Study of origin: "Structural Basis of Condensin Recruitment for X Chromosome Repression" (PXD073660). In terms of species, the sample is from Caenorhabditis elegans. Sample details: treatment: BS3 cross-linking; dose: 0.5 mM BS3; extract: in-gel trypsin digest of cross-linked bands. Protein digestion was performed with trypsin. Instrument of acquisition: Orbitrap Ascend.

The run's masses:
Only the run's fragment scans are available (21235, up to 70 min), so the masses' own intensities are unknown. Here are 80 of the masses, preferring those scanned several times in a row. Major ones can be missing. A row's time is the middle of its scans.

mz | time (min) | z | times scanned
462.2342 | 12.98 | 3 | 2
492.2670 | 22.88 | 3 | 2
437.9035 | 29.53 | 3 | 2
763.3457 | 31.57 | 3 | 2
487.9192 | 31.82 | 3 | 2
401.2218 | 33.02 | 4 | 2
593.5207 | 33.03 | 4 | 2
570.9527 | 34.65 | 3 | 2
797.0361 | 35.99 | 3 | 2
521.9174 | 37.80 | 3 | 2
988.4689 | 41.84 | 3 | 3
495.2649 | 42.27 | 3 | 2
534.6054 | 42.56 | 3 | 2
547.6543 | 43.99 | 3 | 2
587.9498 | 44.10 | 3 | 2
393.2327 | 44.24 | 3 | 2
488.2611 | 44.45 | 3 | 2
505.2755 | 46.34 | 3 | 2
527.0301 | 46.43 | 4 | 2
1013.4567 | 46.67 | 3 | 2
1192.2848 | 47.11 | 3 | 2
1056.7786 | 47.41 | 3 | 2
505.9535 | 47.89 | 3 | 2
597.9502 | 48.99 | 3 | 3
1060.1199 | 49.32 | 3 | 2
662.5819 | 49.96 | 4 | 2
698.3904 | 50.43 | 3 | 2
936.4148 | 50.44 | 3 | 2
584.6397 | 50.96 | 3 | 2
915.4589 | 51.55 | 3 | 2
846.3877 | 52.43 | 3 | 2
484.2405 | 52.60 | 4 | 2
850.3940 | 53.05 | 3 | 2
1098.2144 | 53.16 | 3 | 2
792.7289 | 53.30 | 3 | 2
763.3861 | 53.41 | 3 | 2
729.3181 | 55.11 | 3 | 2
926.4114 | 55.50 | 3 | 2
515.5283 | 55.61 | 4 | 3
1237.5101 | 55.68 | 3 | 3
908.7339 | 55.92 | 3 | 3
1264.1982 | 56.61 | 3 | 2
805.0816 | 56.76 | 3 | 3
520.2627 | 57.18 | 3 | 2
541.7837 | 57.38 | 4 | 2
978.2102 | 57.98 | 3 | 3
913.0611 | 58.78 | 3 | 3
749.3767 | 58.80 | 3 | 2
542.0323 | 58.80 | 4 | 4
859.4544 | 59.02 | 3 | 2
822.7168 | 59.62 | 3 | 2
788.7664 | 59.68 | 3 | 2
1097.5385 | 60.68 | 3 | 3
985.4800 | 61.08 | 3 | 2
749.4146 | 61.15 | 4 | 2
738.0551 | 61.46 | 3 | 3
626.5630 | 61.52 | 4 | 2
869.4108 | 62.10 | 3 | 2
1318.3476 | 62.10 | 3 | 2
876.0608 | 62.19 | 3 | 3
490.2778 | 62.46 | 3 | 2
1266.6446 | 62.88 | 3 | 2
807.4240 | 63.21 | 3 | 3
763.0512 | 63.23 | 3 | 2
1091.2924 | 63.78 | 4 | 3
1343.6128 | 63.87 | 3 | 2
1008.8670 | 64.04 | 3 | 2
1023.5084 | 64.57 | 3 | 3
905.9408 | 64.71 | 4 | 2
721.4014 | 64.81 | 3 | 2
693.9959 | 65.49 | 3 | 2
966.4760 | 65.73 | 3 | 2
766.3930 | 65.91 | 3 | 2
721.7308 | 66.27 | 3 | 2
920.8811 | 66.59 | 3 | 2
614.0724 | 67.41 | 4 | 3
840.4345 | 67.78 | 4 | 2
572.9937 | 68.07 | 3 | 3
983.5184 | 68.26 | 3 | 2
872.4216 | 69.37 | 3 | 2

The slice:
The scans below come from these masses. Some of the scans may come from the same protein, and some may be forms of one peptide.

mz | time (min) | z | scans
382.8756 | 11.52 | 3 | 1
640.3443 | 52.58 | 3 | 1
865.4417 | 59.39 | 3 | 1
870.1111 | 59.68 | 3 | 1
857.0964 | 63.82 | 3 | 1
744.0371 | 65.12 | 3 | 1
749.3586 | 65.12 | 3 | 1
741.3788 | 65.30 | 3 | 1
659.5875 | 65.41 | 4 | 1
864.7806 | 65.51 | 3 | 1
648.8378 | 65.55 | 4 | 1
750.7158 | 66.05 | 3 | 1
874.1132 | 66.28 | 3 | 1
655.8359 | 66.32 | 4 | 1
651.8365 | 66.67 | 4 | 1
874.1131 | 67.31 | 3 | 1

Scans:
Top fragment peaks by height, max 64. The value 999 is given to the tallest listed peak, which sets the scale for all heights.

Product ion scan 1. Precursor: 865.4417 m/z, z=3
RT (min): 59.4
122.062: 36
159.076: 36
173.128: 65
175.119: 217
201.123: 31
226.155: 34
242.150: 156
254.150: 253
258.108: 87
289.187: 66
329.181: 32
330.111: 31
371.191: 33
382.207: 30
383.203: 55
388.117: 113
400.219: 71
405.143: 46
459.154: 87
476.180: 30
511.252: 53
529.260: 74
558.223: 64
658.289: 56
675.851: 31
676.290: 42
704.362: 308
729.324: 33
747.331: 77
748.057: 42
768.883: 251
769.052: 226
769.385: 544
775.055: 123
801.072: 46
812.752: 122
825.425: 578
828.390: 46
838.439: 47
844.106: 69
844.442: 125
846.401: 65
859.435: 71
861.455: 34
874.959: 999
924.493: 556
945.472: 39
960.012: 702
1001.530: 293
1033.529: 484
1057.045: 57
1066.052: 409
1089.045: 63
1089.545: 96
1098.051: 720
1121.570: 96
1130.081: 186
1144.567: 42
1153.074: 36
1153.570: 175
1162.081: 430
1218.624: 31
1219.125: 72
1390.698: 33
Shortlist: {"ASIQEM[Oxidation]AVVLEGAQC[Carbamidomethyl]IIGYRVDR": "confident, 99%"}
Source protein: Condensin complex subunit dpy-26 (dpy-26, G5EGE9)
Ions assigned: 159.076 = b2 | 173.128 = int. SI-CO | 175.119 = y1 | 201.123 = int. SI | 242.150 = int. IQ | 254.150 = b3-H2O | 258.108 = int. QE | 329.181 = int. SIQ | 371.191 = int. IQE | 382.207 = b4-H2O | 383.203 = y6 2+ | 400.219 = b4 | 405.143 = int. QEM[Oxidation] | 476.180 = int. QEM[Oxidation]A | 511.252 = b5-H2O | 529.260 = b5 | 658.289 = b6-H2O | 675.851 = y11 2+ | 676.290 = b6 | 704.362 = y12 2+ | 729.324 = b7-H2O | 747.331 = b7 | 768.883 = y13 2+ | 775.055 = y20 3+ | 812.752 = y21 3+ | 825.425 = y14 2+ | 828.390 = b8-H2O | 844.106 = precursor-CH4SO 3+ | 844.442 = precursor-CH4SO 3+ isotope | 846.401 = b8 | 859.435 = precursor-H2O 3+ | 861.455 = y7-NH3 | 874.959 = y15 2+ | 924.493 = y16 2+ | 945.472 = b9 | 960.012 = y17 2+ | 1001.530 = y18-CH4SO 2+ | 1033.529 = y18 2+ | 1066.052 = y19-CH4SO 2+ | 1089.045 = y19-H2O 2+ | 1089.545 = y19-NH3 2+ | 1098.051 = y19 2+ | 1130.081 = y20-CH4SO 2+ | 1144.567 = b21-NH3 2+ | 1153.570 = y20-NH3 2+ | 1162.081 = y20 2+ | 1218.624 = y21 2+ | 1219.125 = y21 2+ isotope | 1390.698 = y12-NH3

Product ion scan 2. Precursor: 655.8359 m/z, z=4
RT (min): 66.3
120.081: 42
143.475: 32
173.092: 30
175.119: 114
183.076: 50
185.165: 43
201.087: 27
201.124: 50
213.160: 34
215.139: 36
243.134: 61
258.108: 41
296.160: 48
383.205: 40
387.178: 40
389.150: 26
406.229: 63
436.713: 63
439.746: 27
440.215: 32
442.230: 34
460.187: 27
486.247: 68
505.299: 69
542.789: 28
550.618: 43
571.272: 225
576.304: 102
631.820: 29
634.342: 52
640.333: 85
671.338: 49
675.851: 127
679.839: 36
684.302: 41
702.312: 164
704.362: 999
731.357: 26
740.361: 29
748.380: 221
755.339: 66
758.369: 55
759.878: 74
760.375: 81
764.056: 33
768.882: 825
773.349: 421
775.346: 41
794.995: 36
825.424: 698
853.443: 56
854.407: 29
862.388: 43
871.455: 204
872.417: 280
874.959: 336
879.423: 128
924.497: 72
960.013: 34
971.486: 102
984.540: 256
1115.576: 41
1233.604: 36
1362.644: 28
Against scan 1, the neutral mass is about 26.01 Da heavier. The peaks in common include scan 1's y6 2+, y11 2+, y12 2+, y13 2+, y14 2+, y15 2+, y16 2+ and y17 2+. Shifted by that mass: scan 1's b6 to 702.312, b7 to 773.349, b8 to 872.417, b9 to 971.486.
Shortlist: {"[Acetyl]-ASIQEMAVVLEGAQC[Carbamidomethyl]IIGYRVDR": "likely, 80%"}
Source protein: Condensin complex subunit dpy-26 (dpy-26, G5EGE9), if the peptide is right
Ions assigned: 173.092 = a2 | 175.119 = y1 | 183.076 = b2-H2O | 185.165 = int. VL-CO | 201.087 = b2 | 201.124 = int. SI | 213.160 = int. VL | 215.139 = int. LE-CO | 243.134 = int. LE | 258.108 = int. QE | 296.160 = b3-H2O | 383.205 = y6 2+ | 389.150 = int. QEM | 439.746 = y7 2+ | 442.230 = b4 | 460.187 = int. QEMA | 550.618 = y14 3+ | 571.272 = b5 | 576.304 = y9 2+ | 631.820 = y10-NH3 2+ | 640.333 = y10 2+ | 675.851 = y11 2+ | 684.302 = b6-H2O | 702.312 = b6 | 704.362 = y12 2+ | 748.380 = y6-NH3 | 755.339 = b7-H2O | 759.878 = y13-H2O 2+ | 760.375 = y13-NH3 2+ | 768.882 = y13 2+ | 773.349 = b7 | 825.424 = y14 2+ | 854.407 = b8-H2O | 872.417 = b8 | 874.959 = y15 2+ | 924.497 = y16 2+ | 960.013 = y17 2+ | 971.486 = b9

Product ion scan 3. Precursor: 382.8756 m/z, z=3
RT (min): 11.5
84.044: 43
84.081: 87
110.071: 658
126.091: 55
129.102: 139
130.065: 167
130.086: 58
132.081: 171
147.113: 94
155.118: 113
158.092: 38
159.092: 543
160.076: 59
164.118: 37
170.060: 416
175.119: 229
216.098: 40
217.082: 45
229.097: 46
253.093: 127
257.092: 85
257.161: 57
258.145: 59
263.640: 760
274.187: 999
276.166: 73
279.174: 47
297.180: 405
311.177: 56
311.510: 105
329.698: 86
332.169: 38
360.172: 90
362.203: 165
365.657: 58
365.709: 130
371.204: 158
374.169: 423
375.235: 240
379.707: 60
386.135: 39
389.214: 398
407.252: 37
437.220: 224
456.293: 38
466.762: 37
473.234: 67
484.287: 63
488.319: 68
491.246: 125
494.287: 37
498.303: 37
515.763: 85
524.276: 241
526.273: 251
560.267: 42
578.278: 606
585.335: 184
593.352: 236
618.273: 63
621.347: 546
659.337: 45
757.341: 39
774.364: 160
Shortlist: {"VDRLHHDVR": "confident, 99%"}
Source protein: Condensin complex subunit dpy-26 (dpy-26, G5EGE9)
Ions assigned: 110.071 = immonium H | 158.092 = y1-NH3 | 175.119 = y1 | 253.093 = int. HD | 257.161 = y2-NH3 | 263.640 = y4 2+ | 274.187 = y2 | 311.177 = b5 2+ | 311.510 = y7 3+ | 332.169 = y5 2+ | 371.204 = b3 | 379.707 = b6 2+ | 389.214 = y3 | 407.252 = int. RLH | 437.220 = b7 2+ | 456.293 = a4 | 466.762 = y7 2+ | 484.287 = b4 | 515.763 = y8-NH3 2+ | 524.276 = y8 2+ | 526.273 = y4 | 593.352 = a5 | 621.347 = b5

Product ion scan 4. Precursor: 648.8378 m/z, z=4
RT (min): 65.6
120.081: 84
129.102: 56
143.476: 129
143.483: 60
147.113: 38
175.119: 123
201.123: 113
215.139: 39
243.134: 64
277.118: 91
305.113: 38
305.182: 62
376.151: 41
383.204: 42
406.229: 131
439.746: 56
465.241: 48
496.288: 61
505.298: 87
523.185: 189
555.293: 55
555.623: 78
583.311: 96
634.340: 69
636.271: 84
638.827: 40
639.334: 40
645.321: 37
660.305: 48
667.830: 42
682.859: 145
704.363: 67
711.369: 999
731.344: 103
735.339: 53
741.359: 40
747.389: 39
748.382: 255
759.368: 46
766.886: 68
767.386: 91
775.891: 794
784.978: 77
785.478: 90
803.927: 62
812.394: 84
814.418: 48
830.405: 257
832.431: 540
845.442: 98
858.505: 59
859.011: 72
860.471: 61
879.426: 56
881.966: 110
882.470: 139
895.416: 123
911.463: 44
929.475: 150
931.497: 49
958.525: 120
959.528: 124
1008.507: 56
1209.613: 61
Shortlist: {"ASIQEMAVVLEGAQC[Propionamide]IIGYRVDR": "probable, 90%"}
Source protein: Condensin complex subunit dpy-26 (dpy-26, G5EGE9)
Ions assigned: 175.119 = y1 | 201.123 = int. SI | 215.139 = int. LE-CO | 243.134 = int. LE | 383.204 = y6 2+ | 439.746 = y7 2+ | 496.288 = y8 2+ | 555.293 = y14 3+ | 555.623 = y14 3+ isotope | 583.311 = y9 2+ | 638.827 = y10-NH3 2+ | 639.334 = y10-NH3 2+ isotope | 660.305 = b6 | 682.859 = y11 2+ | 711.369 = y12 2+ | 731.344 = b7 | 747.389 = y6-H2O | 766.886 = y13-H2O 2+ | 767.386 = y13-H2O 2+ isotope | 775.891 = y13 2+ | 812.394 = b8-H2O | 830.405 = b8 | 832.431 = y14 2+ | 860.471 = y7-H2O | 881.966 = y15 2+ | 882.470 = y15 2+ isotope | 911.463 = b9-H2O | 929.475 = b9 | 931.497 = y16 2+ | 1209.613 = b22 2+

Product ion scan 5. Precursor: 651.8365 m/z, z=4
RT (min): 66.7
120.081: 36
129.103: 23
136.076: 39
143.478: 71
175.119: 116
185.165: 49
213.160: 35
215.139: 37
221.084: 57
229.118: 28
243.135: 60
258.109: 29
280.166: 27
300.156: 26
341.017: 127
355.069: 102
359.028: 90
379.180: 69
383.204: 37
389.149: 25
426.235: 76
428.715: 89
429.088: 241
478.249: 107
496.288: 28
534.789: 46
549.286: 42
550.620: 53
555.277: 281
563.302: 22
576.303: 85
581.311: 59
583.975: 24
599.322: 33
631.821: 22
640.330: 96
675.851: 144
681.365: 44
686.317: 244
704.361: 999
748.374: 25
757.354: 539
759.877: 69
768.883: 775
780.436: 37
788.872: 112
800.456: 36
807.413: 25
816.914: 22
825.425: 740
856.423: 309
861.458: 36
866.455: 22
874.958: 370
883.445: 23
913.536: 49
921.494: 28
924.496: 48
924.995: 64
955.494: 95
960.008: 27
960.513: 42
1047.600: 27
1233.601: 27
Compared with scan 1, this peptide measures about 10.01 Da heavier. The peaks in common include that scan's y6 2+, y11 2+, y12 2+, y13 2+, y14 2+, y15 2+, y16 2+ and y17 2+. Shifted by that mass: that scan's b6 to 686.317, b7 to 757.354, b8 to 856.423, b9 to 955.494.
Shortlist: {"[Delta:H(2)C(2)]-ASIQEMAVVLEGAQC[Carbamidomethyl]IIGYRVDR": "probable, 85%"}
Source protein: Condensin complex subunit dpy-26 (dpy-26, G5EGE9)
Ions assigned: 136.076 = immonium Y | 175.119 = y1 | 185.165 = int. VL-CO | 213.160 = int. VL | 215.139 = int. LE-CO | 243.135 = int. LE | 258.109 = int. QE | 280.166 = b3-H2O | 300.156 = int. LEG | 383.204 = y6 2+ | 389.149 = int. QEM | 426.235 = b4 | 496.288 = y8 2+ | 550.620 = y14 3+ | 555.277 = b5 | 576.303 = y9 2+ | 631.821 = y10-NH3 2+ | 640.330 = y10 2+ | 675.851 = y11 2+ | 686.317 = b6 | 704.361 = y12 2+ | 748.374 = y6-NH3 | 757.354 = b7 | 759.877 = y13-H2O 2+ | 768.883 = y13 2+ | 807.413 = y21 3+ | 816.914 = y14-NH3 2+ | 825.425 = y14 2+ | 856.423 = b8 | 861.458 = y7-NH3 | 874.958 = y15 2+ | 924.496 = y16 2+ | 924.995 = y16 2+ isotope | 955.494 = b9 | 960.008 = y17 2+ | 960.513 = y17 2+ isotope

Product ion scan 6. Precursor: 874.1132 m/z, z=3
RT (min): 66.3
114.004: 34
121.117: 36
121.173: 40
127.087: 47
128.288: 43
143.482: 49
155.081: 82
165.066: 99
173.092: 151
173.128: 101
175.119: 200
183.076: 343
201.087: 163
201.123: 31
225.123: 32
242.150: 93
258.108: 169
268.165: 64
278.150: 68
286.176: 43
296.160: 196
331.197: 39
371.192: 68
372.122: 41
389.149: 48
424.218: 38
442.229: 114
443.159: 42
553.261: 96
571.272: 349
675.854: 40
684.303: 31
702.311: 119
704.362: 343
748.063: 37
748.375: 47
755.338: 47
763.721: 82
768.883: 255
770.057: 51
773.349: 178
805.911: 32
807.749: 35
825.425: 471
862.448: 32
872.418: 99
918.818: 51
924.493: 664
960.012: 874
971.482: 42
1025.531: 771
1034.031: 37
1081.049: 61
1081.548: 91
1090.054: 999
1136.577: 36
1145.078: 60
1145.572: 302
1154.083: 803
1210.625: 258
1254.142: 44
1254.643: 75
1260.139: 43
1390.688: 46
Compared with scan 5, the neutral mass is about 16.00 Da heavier. Shared peaks include that scan's y1, y11 2+, y12 2+, y13 2+, y14 2+, y16 2+ and y17 2+. Shifted by that mass: that scan's b4 to 442.229, b5 to 571.272, b6 to 702.311, b7 to 773.349, b8 to 872.418.
Shortlist: {"[Acetyl]-ASIQEMAVVLEGAQC[Carbamidomethyl]IIGYRVDR": "probable, 85%"}
Source protein: Condensin complex subunit dpy-26 (dpy-26, G5EGE9)
Ions assigned: 173.092 = a2 | 173.128 = int. SI-CO | 175.119 = y1 | 183.076 = b2-H2O | 201.087 = b2 | 201.123 = int. SI | 242.150 = int. IQ | 258.108 = int. QE | 286.176 = a3 | 296.160 = b3-H2O | 371.192 = int. IQE | 389.149 = int. QEM | 424.218 = b4-H2O | 442.229 = b4 | 553.261 = b5-H2O | 571.272 = b5 | 675.854 = y11 2+ | 684.303 = b6-H2O | 702.311 = b6 | 704.362 = y12 2+ | 748.375 = y6-NH3 | 755.338 = b7-H2O | 768.883 = y13 2+ | 773.349 = b7 | 825.425 = y14 2+ | 872.418 = b8 | 924.493 = y16 2+ | 960.012 = y17 2+ | 971.482 = b9 | 1025.531 = y18 2+ | 1081.049 = y19-H2O 2+ | 1081.548 = y19-NH3 2+ | 1090.054 = y19 2+ | 1145.078 = y20-H2O 2+ | 1145.572 = y20-NH3 2+ | 1154.083 = y20 2+ | 1210.625 = y21 2+ | 1254.142 = y22 2+ | 1254.643 = y22 2+ isotope | 1390.688 = y12-NH3

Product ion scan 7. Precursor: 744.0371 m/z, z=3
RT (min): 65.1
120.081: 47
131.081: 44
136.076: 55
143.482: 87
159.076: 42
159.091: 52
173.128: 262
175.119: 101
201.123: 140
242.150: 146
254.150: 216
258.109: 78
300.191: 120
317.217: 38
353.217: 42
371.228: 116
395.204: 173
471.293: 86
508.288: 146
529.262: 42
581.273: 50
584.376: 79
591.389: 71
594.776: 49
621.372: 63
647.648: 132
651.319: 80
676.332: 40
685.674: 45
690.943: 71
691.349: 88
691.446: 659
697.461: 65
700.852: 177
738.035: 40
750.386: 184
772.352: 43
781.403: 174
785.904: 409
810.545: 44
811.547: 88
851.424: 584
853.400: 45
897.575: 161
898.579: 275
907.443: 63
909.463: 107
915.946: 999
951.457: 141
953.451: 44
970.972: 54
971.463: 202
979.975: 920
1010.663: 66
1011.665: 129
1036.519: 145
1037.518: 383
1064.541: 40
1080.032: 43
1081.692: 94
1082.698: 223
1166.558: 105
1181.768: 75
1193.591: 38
Relative to scan 4, the neutral mass is about 362.23 Da lighter. Shared peaks include that scan's y1. Moved by the same mass, divided by the ion's charge: scan 4's y13 2+ to 594.776 (y10 2+ here), y14 2+ to 651.319 (y11 2+ here), y15 2+ to 700.852 (y12 2+ here), y16 2+ to 750.386 (y13 2+ here).
Shortlist: {"ASIQEMAVVLEGAQC[Carbamidomethyl]IIGYR, carrying a sodium ion in place of a proton (+21.982 Da) at an undetermined site": "probable, 90%"}
Source protein: Condensin complex subunit dpy-26 (dpy-26, G5EGE9)
Ions assigned: 131.081 = a2 | 136.076 = immonium Y | 159.076 = b2 | 173.128 = int. SI-CO | 175.119 = y1 | 201.123 = int. SI | 242.150 = int. IQ | 254.150 = b3-H2O | 258.109 = int. QE | 395.204 = y3 | 508.288 = y4 | 529.262 = b5 | 594.776 = y10 2+ | 621.372 = y5 | 651.319 = y11 2+ | 691.349 = y18 3+ | 700.852 = y12 2+ | 738.035 = precursor-H2O 3+ | 750.386 = y13 2+ | 781.403 = y6 | 785.904 = y14 2+ | 851.424 = y15 2+ | 909.463 = y7 | 915.946 = y16 2+ | 970.972 = y17-H2O 2+ | 971.463 = y17-NH3 2+ | 979.975 = y17 2+ | 1036.519 = y18 2+ | 1037.518 = y9 | 1080.032 = y19 2+ | 1193.591 = b11

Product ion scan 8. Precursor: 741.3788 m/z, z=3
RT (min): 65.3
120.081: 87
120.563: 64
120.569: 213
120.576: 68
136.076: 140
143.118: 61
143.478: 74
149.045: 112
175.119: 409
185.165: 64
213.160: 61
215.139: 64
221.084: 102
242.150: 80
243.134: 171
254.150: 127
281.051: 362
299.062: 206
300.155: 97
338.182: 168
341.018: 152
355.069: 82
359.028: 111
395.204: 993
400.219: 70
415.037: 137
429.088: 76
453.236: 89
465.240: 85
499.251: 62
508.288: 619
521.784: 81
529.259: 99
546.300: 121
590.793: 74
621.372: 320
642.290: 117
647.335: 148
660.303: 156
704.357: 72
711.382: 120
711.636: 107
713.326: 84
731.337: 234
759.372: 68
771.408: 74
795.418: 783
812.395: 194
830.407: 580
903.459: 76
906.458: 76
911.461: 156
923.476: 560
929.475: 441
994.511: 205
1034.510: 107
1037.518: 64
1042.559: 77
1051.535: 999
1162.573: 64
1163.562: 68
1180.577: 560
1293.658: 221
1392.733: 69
Against scan 4, this peptide measures about 370.21 Da lighter. Shared peaks include that scan's b6, b7, b8, b9 and y1. Shifted by that mass, divided by the ion's charge: scan 4's y13 2+ to 590.793 (y10 2+ here), y14 2+ to 647.335 (y11 2+ here).
Shortlist: {"ASIQEMAVVLEGAQC[Propionamide]IIGYR": "probable, 90%"}
Source protein: Condensin complex subunit dpy-26 (dpy-26, G5EGE9)
Ions assigned: 136.076 = immonium Y | 175.119 = y1 | 185.165 = int. VL-CO | 213.160 = int. VL | 215.139 = int. LE-CO | 242.150 = int. IQ | 243.134 = int. LE | 254.150 = b3-H2O | 300.155 = int. LEG | 338.182 = y2 | 395.204 = y3 | 400.219 = b4 | 508.288 = y4 | 529.259 = b5 | 590.793 = y10 2+ | 621.372 = y5 | 642.290 = b6-H2O | 647.335 = y11 2+ | 660.303 = b6 | 713.326 = b7-H2O | 731.337 = b7 | 795.418 = y6 | 812.395 = b8-H2O | 830.407 = b8 | 906.458 = y7-NH3 | 911.461 = b9-H2O | 923.476 = y7 | 929.475 = b9 | 994.511 = y8 | 1034.510 = y9-NH3 | 1042.559 = b10 | 1051.535 = y9 | 1162.573 = y10-H2O | 1180.577 = y10 | 1293.658 = y11 | 1392.733 = y12

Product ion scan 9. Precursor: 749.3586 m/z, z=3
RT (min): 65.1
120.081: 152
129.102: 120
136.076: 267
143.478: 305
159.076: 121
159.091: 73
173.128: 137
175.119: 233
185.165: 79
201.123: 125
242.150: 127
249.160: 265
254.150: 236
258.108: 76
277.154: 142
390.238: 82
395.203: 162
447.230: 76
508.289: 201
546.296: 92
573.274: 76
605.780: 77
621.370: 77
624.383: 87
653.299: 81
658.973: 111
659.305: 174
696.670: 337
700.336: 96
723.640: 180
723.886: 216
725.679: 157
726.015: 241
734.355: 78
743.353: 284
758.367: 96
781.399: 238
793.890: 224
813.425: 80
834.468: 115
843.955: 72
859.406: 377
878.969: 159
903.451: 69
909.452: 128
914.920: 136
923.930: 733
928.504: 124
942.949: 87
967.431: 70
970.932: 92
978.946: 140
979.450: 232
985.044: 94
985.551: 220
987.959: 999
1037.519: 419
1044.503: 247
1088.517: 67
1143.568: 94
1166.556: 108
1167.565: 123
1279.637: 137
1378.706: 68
Shortlist: none found

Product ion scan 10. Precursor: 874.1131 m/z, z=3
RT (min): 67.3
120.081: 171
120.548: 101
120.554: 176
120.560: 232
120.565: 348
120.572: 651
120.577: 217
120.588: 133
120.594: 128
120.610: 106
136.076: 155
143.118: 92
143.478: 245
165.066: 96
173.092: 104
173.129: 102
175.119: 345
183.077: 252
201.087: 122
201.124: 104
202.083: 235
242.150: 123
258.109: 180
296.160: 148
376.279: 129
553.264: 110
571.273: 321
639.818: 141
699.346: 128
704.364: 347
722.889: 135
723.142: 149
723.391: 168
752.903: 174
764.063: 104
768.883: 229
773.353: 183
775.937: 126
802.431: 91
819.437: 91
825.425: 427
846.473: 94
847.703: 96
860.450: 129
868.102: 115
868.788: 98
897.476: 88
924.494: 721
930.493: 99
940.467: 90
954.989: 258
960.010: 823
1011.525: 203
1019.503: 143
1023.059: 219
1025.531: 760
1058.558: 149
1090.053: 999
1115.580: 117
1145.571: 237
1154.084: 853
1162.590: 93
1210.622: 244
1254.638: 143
Shortlist: {"[Acetyl]-ASIQEMAVVLEGAQC[Carbamidomethyl]IIGYRVDR": "unlikely, 35%"}
Source protein: Condensin complex subunit dpy-26 (dpy-26, G5EGE9), if the peptide is right
Ions assigned: 136.076 = immonium Y | 173.092 = a2 | 173.129 = int. SI-CO | 175.119 = y1 | 183.077 = b2-H2O | 201.087 = b2 | 201.124 = int. SI | 242.150 = int. IQ | 258.109 = int. QE | 296.160 = b3-H2O | 553.264 = b5-H2O | 571.273 = b5 | 704.364 = y12 2+ | 768.883 = y13 2+ | 773.353 = b7 | 825.425 = y14 2+ | 868.102 = precursor-H2O 3+ | 924.494 = y16 2+ | 960.010 = y17 2+ | 1025.531 = y18 2+ | 1090.053 = y19 2+ | 1145.571 = y20-NH3 2+ | 1154.084 = y20 2+ | 1210.622 = y21 2+

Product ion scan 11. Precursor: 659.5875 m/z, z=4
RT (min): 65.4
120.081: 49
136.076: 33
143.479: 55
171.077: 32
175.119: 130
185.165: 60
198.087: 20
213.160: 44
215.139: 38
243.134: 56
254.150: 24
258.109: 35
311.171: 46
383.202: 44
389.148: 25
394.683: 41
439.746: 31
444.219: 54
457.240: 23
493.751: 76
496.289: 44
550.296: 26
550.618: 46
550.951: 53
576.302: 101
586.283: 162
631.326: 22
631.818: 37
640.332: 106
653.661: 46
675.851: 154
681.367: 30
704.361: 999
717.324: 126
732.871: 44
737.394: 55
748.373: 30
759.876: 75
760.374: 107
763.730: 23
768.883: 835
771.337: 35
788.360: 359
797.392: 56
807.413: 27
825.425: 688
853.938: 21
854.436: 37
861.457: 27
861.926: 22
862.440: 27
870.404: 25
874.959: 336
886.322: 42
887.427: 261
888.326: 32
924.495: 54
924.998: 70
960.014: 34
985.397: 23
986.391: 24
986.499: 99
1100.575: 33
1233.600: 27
Against scan 6, the neutral mass is about 15.00 Da heavier. Shared peaks include scan 6's y1, y11 2+, y12 2+, y13 2+, y14 2+, y16 2+ and y17 2+. Shifted by that mass: that scan's b4 to 457.240, b5 to 586.283, b6 to 717.324, b7 to 788.360, b8 to 887.427.
Shortlist: {"[Carbamidomethyl]-ASIQEMAVVLEGAQC[Carbamidomethyl]IIGYRVDR": "likely, 70%"}
Source protein: Condensin complex subunit dpy-26 (dpy-26, G5EGE9), if the peptide is right
Ions assigned: 136.076 = immonium Y | 175.119 = y1 | 185.165 = int. VL-CO | 198.087 = b2-H2O | 213.160 = int. VL | 215.139 = int. LE-CO | 243.134 = int. LE | 258.109 = int. QE | 311.171 = b3-H2O | 383.202 = y6 2+ | 389.148 = int. QEM | 439.746 = y7 2+ | 457.240 = b4 | 496.289 = y8 2+ | 550.618 = y14 3+ | 550.951 = y14 3+ isotope | 576.302 = y9 2+ | 586.283 = b5 | 631.326 = y10-H2O 2+ | 631.818 = y10-NH3 2+ | 640.332 = y10 2+ | 675.851 = y11 2+ | 704.361 = y12 2+ | 717.324 = b6 | 748.373 = y6-NH3 | 759.876 = y13-H2O 2+ | 760.374 = y13-NH3 2+ | 768.883 = y13 2+ | 771.337 = b7-NH3 | 788.360 = b7 | 807.413 = y21 3+ | 825.425 = y14 2+ | 861.457 = y7-NH3 | 870.404 = b8-NH3 | 874.959 = y15 2+ | 887.427 = b8 | 924.495 = y16 2+ | 924.998 = y16 2+ isotope | 960.014 = y17 2+ | 986.499 = b9

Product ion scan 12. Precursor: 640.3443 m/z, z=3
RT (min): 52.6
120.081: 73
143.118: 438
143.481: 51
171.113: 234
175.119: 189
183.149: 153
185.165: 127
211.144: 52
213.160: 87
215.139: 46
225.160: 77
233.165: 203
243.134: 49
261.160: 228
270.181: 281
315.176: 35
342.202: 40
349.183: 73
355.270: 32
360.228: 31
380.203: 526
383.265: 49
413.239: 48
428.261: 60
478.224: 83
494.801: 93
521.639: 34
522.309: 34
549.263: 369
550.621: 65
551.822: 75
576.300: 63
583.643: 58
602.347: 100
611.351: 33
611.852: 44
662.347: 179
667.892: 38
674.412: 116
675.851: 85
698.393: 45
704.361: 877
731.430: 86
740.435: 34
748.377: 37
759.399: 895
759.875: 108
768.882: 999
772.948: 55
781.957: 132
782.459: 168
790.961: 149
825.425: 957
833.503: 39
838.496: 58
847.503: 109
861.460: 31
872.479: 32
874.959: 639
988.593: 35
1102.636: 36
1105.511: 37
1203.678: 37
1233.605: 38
Against scan 1, the neutral mass is about 675.29 Da lighter. The peaks in common include scan 1's y1, y11 2+, y12 2+, y13 2+, y14 2+ and y15 2+. Moved by the same mass: that scan's b8 to 171.113 (b2 here), b9 to 270.181 (b3 here).
Shortlist: {"AVVLEGAQC[Carbamidomethyl]IIGYRVDR": "probable, 90%"}
Source protein: Condensin complex subunit dpy-26 (dpy-26, G5EGE9)
Ions assigned: 143.118 = a2 | 171.113 = b2 | 175.119 = y1 | 185.165 = int. VL-CO | 213.160 = int. VL | 215.139 = int. LE-CO | 243.134 = int. LE | 270.181 = b3 | 342.202 = int. VLE | 355.270 = a4 | 383.265 = b4 | 550.621 = y14 3+ | 576.300 = y9 2+ | 583.643 = y15 3+ | 675.851 = y11 2+ | 704.361 = y12 2+ | 748.377 = y6-NH3 | 759.875 = y13-H2O 2+ | 768.882 = y13 2+ | 825.425 = y14 2+ | 861.460 = y7-NH3 | 874.959 = y15 2+

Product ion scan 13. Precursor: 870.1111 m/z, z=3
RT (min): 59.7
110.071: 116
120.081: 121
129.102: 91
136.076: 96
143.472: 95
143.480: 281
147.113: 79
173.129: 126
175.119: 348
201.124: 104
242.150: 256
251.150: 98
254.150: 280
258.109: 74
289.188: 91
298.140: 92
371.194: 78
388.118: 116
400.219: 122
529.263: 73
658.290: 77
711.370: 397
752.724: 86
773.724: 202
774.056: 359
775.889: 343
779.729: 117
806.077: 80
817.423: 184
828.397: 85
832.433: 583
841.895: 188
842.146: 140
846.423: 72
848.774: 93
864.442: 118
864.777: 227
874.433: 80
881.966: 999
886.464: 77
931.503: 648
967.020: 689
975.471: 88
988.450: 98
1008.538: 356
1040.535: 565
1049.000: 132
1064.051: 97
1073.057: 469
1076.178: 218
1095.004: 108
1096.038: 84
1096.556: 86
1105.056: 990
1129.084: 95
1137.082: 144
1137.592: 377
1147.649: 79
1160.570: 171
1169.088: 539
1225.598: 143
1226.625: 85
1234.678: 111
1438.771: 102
Shortlist: {"ASIQEM[Oxidation]AVVLEGAQC[Propionamide]IIGYRVDR": "unlikely, 35%"}
Source protein: Condensin complex subunit dpy-26 (dpy-26, G5EGE9), if the peptide is right
Ions assigned: 136.076 = immonium Y | 173.129 = int. SI-CO | 175.119 = y1 | 201.124 = int. SI | 242.150 = int. IQ | 254.150 = b3-H2O | 258.109 = int. QE | 371.194 = int. IQE | 400.219 = b4 | 529.263 = b5 | 658.290 = b6-H2O | 711.370 = y12 2+ | 775.889 = y13 2+ | 779.729 = y20 3+ | 817.423 = y21 3+ | 828.397 = b8-H2O | 832.433 = y14 2+ | 848.774 = precursor-CH4SO 3+ | 864.442 = precursor-NH3 3+ | 864.777 = precursor-NH3 3+ isotope | 881.966 = y15 2+ | 931.503 = y16 2+ | 967.020 = y17 2+ | 1008.538 = y18-CH4SO 2+ | 1040.535 = y18 2+ | 1073.057 = y19-CH4SO 2+ | 1105.056 = y19 2+ | 1137.082 = y20-CH4SO 2+ | 1137.592 = y20-CH4SO 2+ isotope | 1160.570 = y20-NH3 2+ | 1169.088 = y20 2+

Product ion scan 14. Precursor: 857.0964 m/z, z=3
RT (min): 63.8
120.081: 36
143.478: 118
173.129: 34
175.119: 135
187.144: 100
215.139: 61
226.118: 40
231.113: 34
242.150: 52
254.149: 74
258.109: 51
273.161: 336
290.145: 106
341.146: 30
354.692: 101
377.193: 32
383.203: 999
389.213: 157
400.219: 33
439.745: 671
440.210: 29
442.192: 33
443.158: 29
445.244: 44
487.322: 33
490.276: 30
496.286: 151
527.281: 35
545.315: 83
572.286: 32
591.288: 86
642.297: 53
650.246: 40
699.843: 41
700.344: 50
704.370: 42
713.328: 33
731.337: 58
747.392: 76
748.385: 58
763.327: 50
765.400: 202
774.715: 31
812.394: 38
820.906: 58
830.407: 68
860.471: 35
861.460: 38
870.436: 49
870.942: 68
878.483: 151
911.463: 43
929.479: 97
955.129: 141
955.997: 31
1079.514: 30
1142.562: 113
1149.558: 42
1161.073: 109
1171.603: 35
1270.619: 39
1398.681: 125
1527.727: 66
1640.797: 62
Relative to scan 4, this peptide measures about 23.05 Da lighter. Recurring here: scan 4's b7, b8, b9, y1, y6 2+, y7 2+ and y8 2+. Moved by the same mass, divided by the ion's charge: scan 4's y12 2+ to 699.843, y14 2+ to 820.906, y15 2+ to 870.436.
Shortlist: {"ASIQEMAVVLEGAQC[Trioxidation]IIGYRVDR": "probable, 90%"}
Source protein: Condensin complex subunit dpy-26 (dpy-26, G5EGE9)
Ions assigned: 175.119 = y1 | 242.150 = int. IQ | 254.149 = b3-H2O | 258.109 = int. QE | 273.161 = y4 2+ | 290.145 = y2 | 354.692 = y5 2+ | 377.193 = int. GYR | 383.203 = y6 2+ | 389.213 = y3 | 400.219 = b4 | 439.745 = y7 2+ | 490.276 = int. IGYR | 496.286 = y8 2+ | 545.315 = y4 | 642.297 = b6-H2O | 699.843 = y12 2+ | 700.344 = y12 2+ isotope | 713.328 = b7-H2O | 731.337 = b7 | 747.392 = y6-H2O | 765.400 = y6 | 812.394 = b8-H2O | 820.906 = y14 2+ | 830.407 = b8 | 860.471 = y7-H2O | 861.460 = y7-NH3 | 870.436 = y15 2+ | 870.942 = y15 2+ isotope | 878.483 = y7 | 911.463 = b9-H2O | 929.479 = b9 | 1142.562 = y9 | 1149.558 = y20 2+ | 1171.603 = b11 | 1270.619 = y10 | 1398.681 = y12 | 1527.727 = y13 | 1640.797 = y14

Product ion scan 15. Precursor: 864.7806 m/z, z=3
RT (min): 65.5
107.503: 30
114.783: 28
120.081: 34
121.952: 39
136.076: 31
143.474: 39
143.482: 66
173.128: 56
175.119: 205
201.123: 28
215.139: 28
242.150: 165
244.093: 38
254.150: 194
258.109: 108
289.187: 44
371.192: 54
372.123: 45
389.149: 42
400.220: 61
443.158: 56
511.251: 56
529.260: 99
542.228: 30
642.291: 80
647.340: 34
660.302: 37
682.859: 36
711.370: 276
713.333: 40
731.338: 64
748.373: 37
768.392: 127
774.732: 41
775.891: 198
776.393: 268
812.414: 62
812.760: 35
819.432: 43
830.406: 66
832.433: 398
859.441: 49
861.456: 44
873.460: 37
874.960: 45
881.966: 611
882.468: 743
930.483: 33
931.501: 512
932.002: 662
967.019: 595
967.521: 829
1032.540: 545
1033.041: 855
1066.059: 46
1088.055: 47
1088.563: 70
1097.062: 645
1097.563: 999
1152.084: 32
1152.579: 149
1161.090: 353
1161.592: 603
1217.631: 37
Same neutral mass as scan 4, at another charge and at about the same time. Recurring here: that scan's b8, y1, y11 2+, y12 2+, y13 2+, y14 2+, y15 2+ and y16 2+.
Shortlist: {"ASIQEMAVVLEGAQC[Propionamide]IIGYRVDR": "likely, 70%"}
Source protein: Condensin complex subunit dpy-26 (dpy-26, G5EGE9), if the peptide is right
Ions assigned: 136.076 = immonium Y | 173.128 = int. SI-CO | 175.119 = y1 | 201.123 = int. SI | 242.150 = int. IQ | 254.150 = b3-H2O | 258.109 = int. QE | 371.192 = int. IQE | 389.149 = int. QEM | 400.220 = b4 | 511.251 = b5-H2O | 529.260 = b5 | 642.291 = b6-H2O | 647.340 = y10 2+ | 660.302 = b6 | 682.859 = y11 2+ | 711.370 = y12 2+ | 713.333 = b7-H2O | 731.338 = b7 | 748.373 = y6-NH3 | 775.891 = y13 2+ | 776.393 = y13 2+ isotope | 830.406 = b8 | 832.433 = y14 2+ | 861.456 = y7-NH3 | 873.460 = y15-NH3 2+ | 881.966 = y15 2+ | 882.468 = y15 2+ isotope | 931.501 = y16 2+ | 932.002 = y16 2+ isotope | 967.019 = y17 2+ | 967.521 = y17 2+ isotope | 1032.540 = y18 2+ | 1033.041 = y18 2+ isotope | 1088.055 = y19-H2O 2+ | 1088.563 = y19-H2O 2+ isotope | 1097.062 = y19 2+ | 1097.563 = y19 2+ isotope | 1152.579 = y20-NH3 2+ | 1161.090 = y20 2+ | 1161.592 = y20 2+ isotope | 1217.631 = y21 2+

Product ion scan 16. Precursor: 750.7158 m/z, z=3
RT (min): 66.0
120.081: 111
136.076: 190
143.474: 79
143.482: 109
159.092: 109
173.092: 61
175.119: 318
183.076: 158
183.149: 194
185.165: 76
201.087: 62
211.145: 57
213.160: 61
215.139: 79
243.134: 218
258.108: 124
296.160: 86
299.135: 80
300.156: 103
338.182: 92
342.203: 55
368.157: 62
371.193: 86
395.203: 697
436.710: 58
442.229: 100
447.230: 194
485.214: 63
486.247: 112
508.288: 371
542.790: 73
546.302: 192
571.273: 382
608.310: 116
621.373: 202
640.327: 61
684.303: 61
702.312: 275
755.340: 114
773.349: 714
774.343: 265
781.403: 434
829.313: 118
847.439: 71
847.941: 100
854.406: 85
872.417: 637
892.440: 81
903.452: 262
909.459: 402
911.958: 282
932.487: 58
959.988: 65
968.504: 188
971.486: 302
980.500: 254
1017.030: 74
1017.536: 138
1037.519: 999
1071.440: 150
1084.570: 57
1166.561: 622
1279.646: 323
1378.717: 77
Compared with scan 6, this peptide measures about 370.19 Da lighter. Recurring here: scan 6's b2, b4, b5, b6, b7, b8, b9 and y1. Moved by the same mass, divided by the ion's charge: that scan's y14 2+ to 640.327 (y11 2+ here).
Shortlist: {"[Acetyl]-ASIQEMAVVLEGAQC[Carbamidomethyl]IIGYR": "possible, 60%"}
Source protein: Condensin complex subunit dpy-26 (dpy-26, G5EGE9), if the peptide is right
Ions assigned: 136.076 = immonium Y | 173.092 = a2 | 175.119 = y1 | 183.076 = b2-H2O | 185.165 = int. VL-CO | 201.087 = b2 | 213.160 = int. VL | 215.139 = int. LE-CO | 243.134 = int. LE | 258.108 = int. QE | 296.160 = b3-H2O | 300.156 = int. LEG | 338.182 = y2 | 342.203 = int. VLE | 371.193 = int. IQE | 395.203 = y3 | 442.229 = b4 | 508.288 = y4 | 571.273 = b5 | 621.373 = y5 | 640.327 = y11 2+ | 684.303 = b6-H2O | 702.312 = b6 | 755.340 = b7-H2O | 773.349 = b7 | 781.403 = y6 | 854.406 = b8-H2O | 872.417 = b8 | 892.440 = y7-NH3 | 909.459 = y7 | 971.486 = b9 | 980.500 = y8 | 1037.519 = y9 | 1084.570 = b10 | 1166.561 = y10 | 1279.646 = y11 | 1378.717 = y12

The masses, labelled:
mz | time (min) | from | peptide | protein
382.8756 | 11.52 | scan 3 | VDRLHHDVR | dpy-26
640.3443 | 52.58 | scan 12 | AVVLEGAQC[Carbamidomethyl]IIGYRVDR | dpy-26
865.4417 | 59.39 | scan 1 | ASIQEM[Oxidation]AVVLEGAQC[Carbamidomethyl]IIGYRVDR | dpy-26
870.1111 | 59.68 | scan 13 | ASIQEM[Oxidation]AVVLEGAQC[Propionamide]IIGYRVDR (only a guess) | dpy-26, if the peptide is right
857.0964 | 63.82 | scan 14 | ASIQEMAVVLEGAQC[Trioxidation]IIGYRVDR | dpy-26
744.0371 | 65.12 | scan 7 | ASIQEMAVVLEGAQC[Carbamidomethyl]IIGYR with a sodium ion in place of a proton (+21.982 Da); the site is not settled | dpy-26
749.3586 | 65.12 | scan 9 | not assigned | -
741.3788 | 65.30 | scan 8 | ASIQEMAVVLEGAQC[Propionamide]IIGYR | dpy-26
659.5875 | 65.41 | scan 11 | [Carbamidomethyl]-ASIQEMAVVLEGAQC[Carbamidomethyl]IIGYRVDR (uncertain) | dpy-26, if the peptide is right
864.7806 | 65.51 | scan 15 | ASIQEMAVVLEGAQC[Propionamide]IIGYRVDR (uncertain) | dpy-26, if the peptide is right
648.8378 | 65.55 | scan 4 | ASIQEMAVVLEGAQC[Propionamide]IIGYRVDR | dpy-26
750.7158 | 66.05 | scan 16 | [Acetyl]-ASIQEMAVVLEGAQC[Carbamidomethyl]IIGYR (uncertain) | dpy-26, if the peptide is right
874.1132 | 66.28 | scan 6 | [Acetyl]-ASIQEMAVVLEGAQC[Carbamidomethyl]IIGYRVDR | dpy-26
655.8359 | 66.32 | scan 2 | [Acetyl]-ASIQEMAVVLEGAQC[Carbamidomethyl]IIGYRVDR (uncertain) | dpy-26, if the peptide is right
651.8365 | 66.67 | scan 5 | [Delta:H(2)C(2)]-ASIQEMAVVLEGAQC[Carbamidomethyl]IIGYRVDR | dpy-26
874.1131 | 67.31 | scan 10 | [Acetyl]-ASIQEMAVVLEGAQC[Carbamidomethyl]IIGYRVDR (only a guess) | dpy-26, if the peptide is right

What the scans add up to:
- Scans 1, 3, 4, 5, 6, 7, 8, 12 and 14: 4 peptides of Condensin complex subunit dpy-26 (dpy-26, G5EGE9). These scans cover residues 92-120 of its 1263 residues. Scans 2, 10, 11, 13, 15 and 16 may belong here too.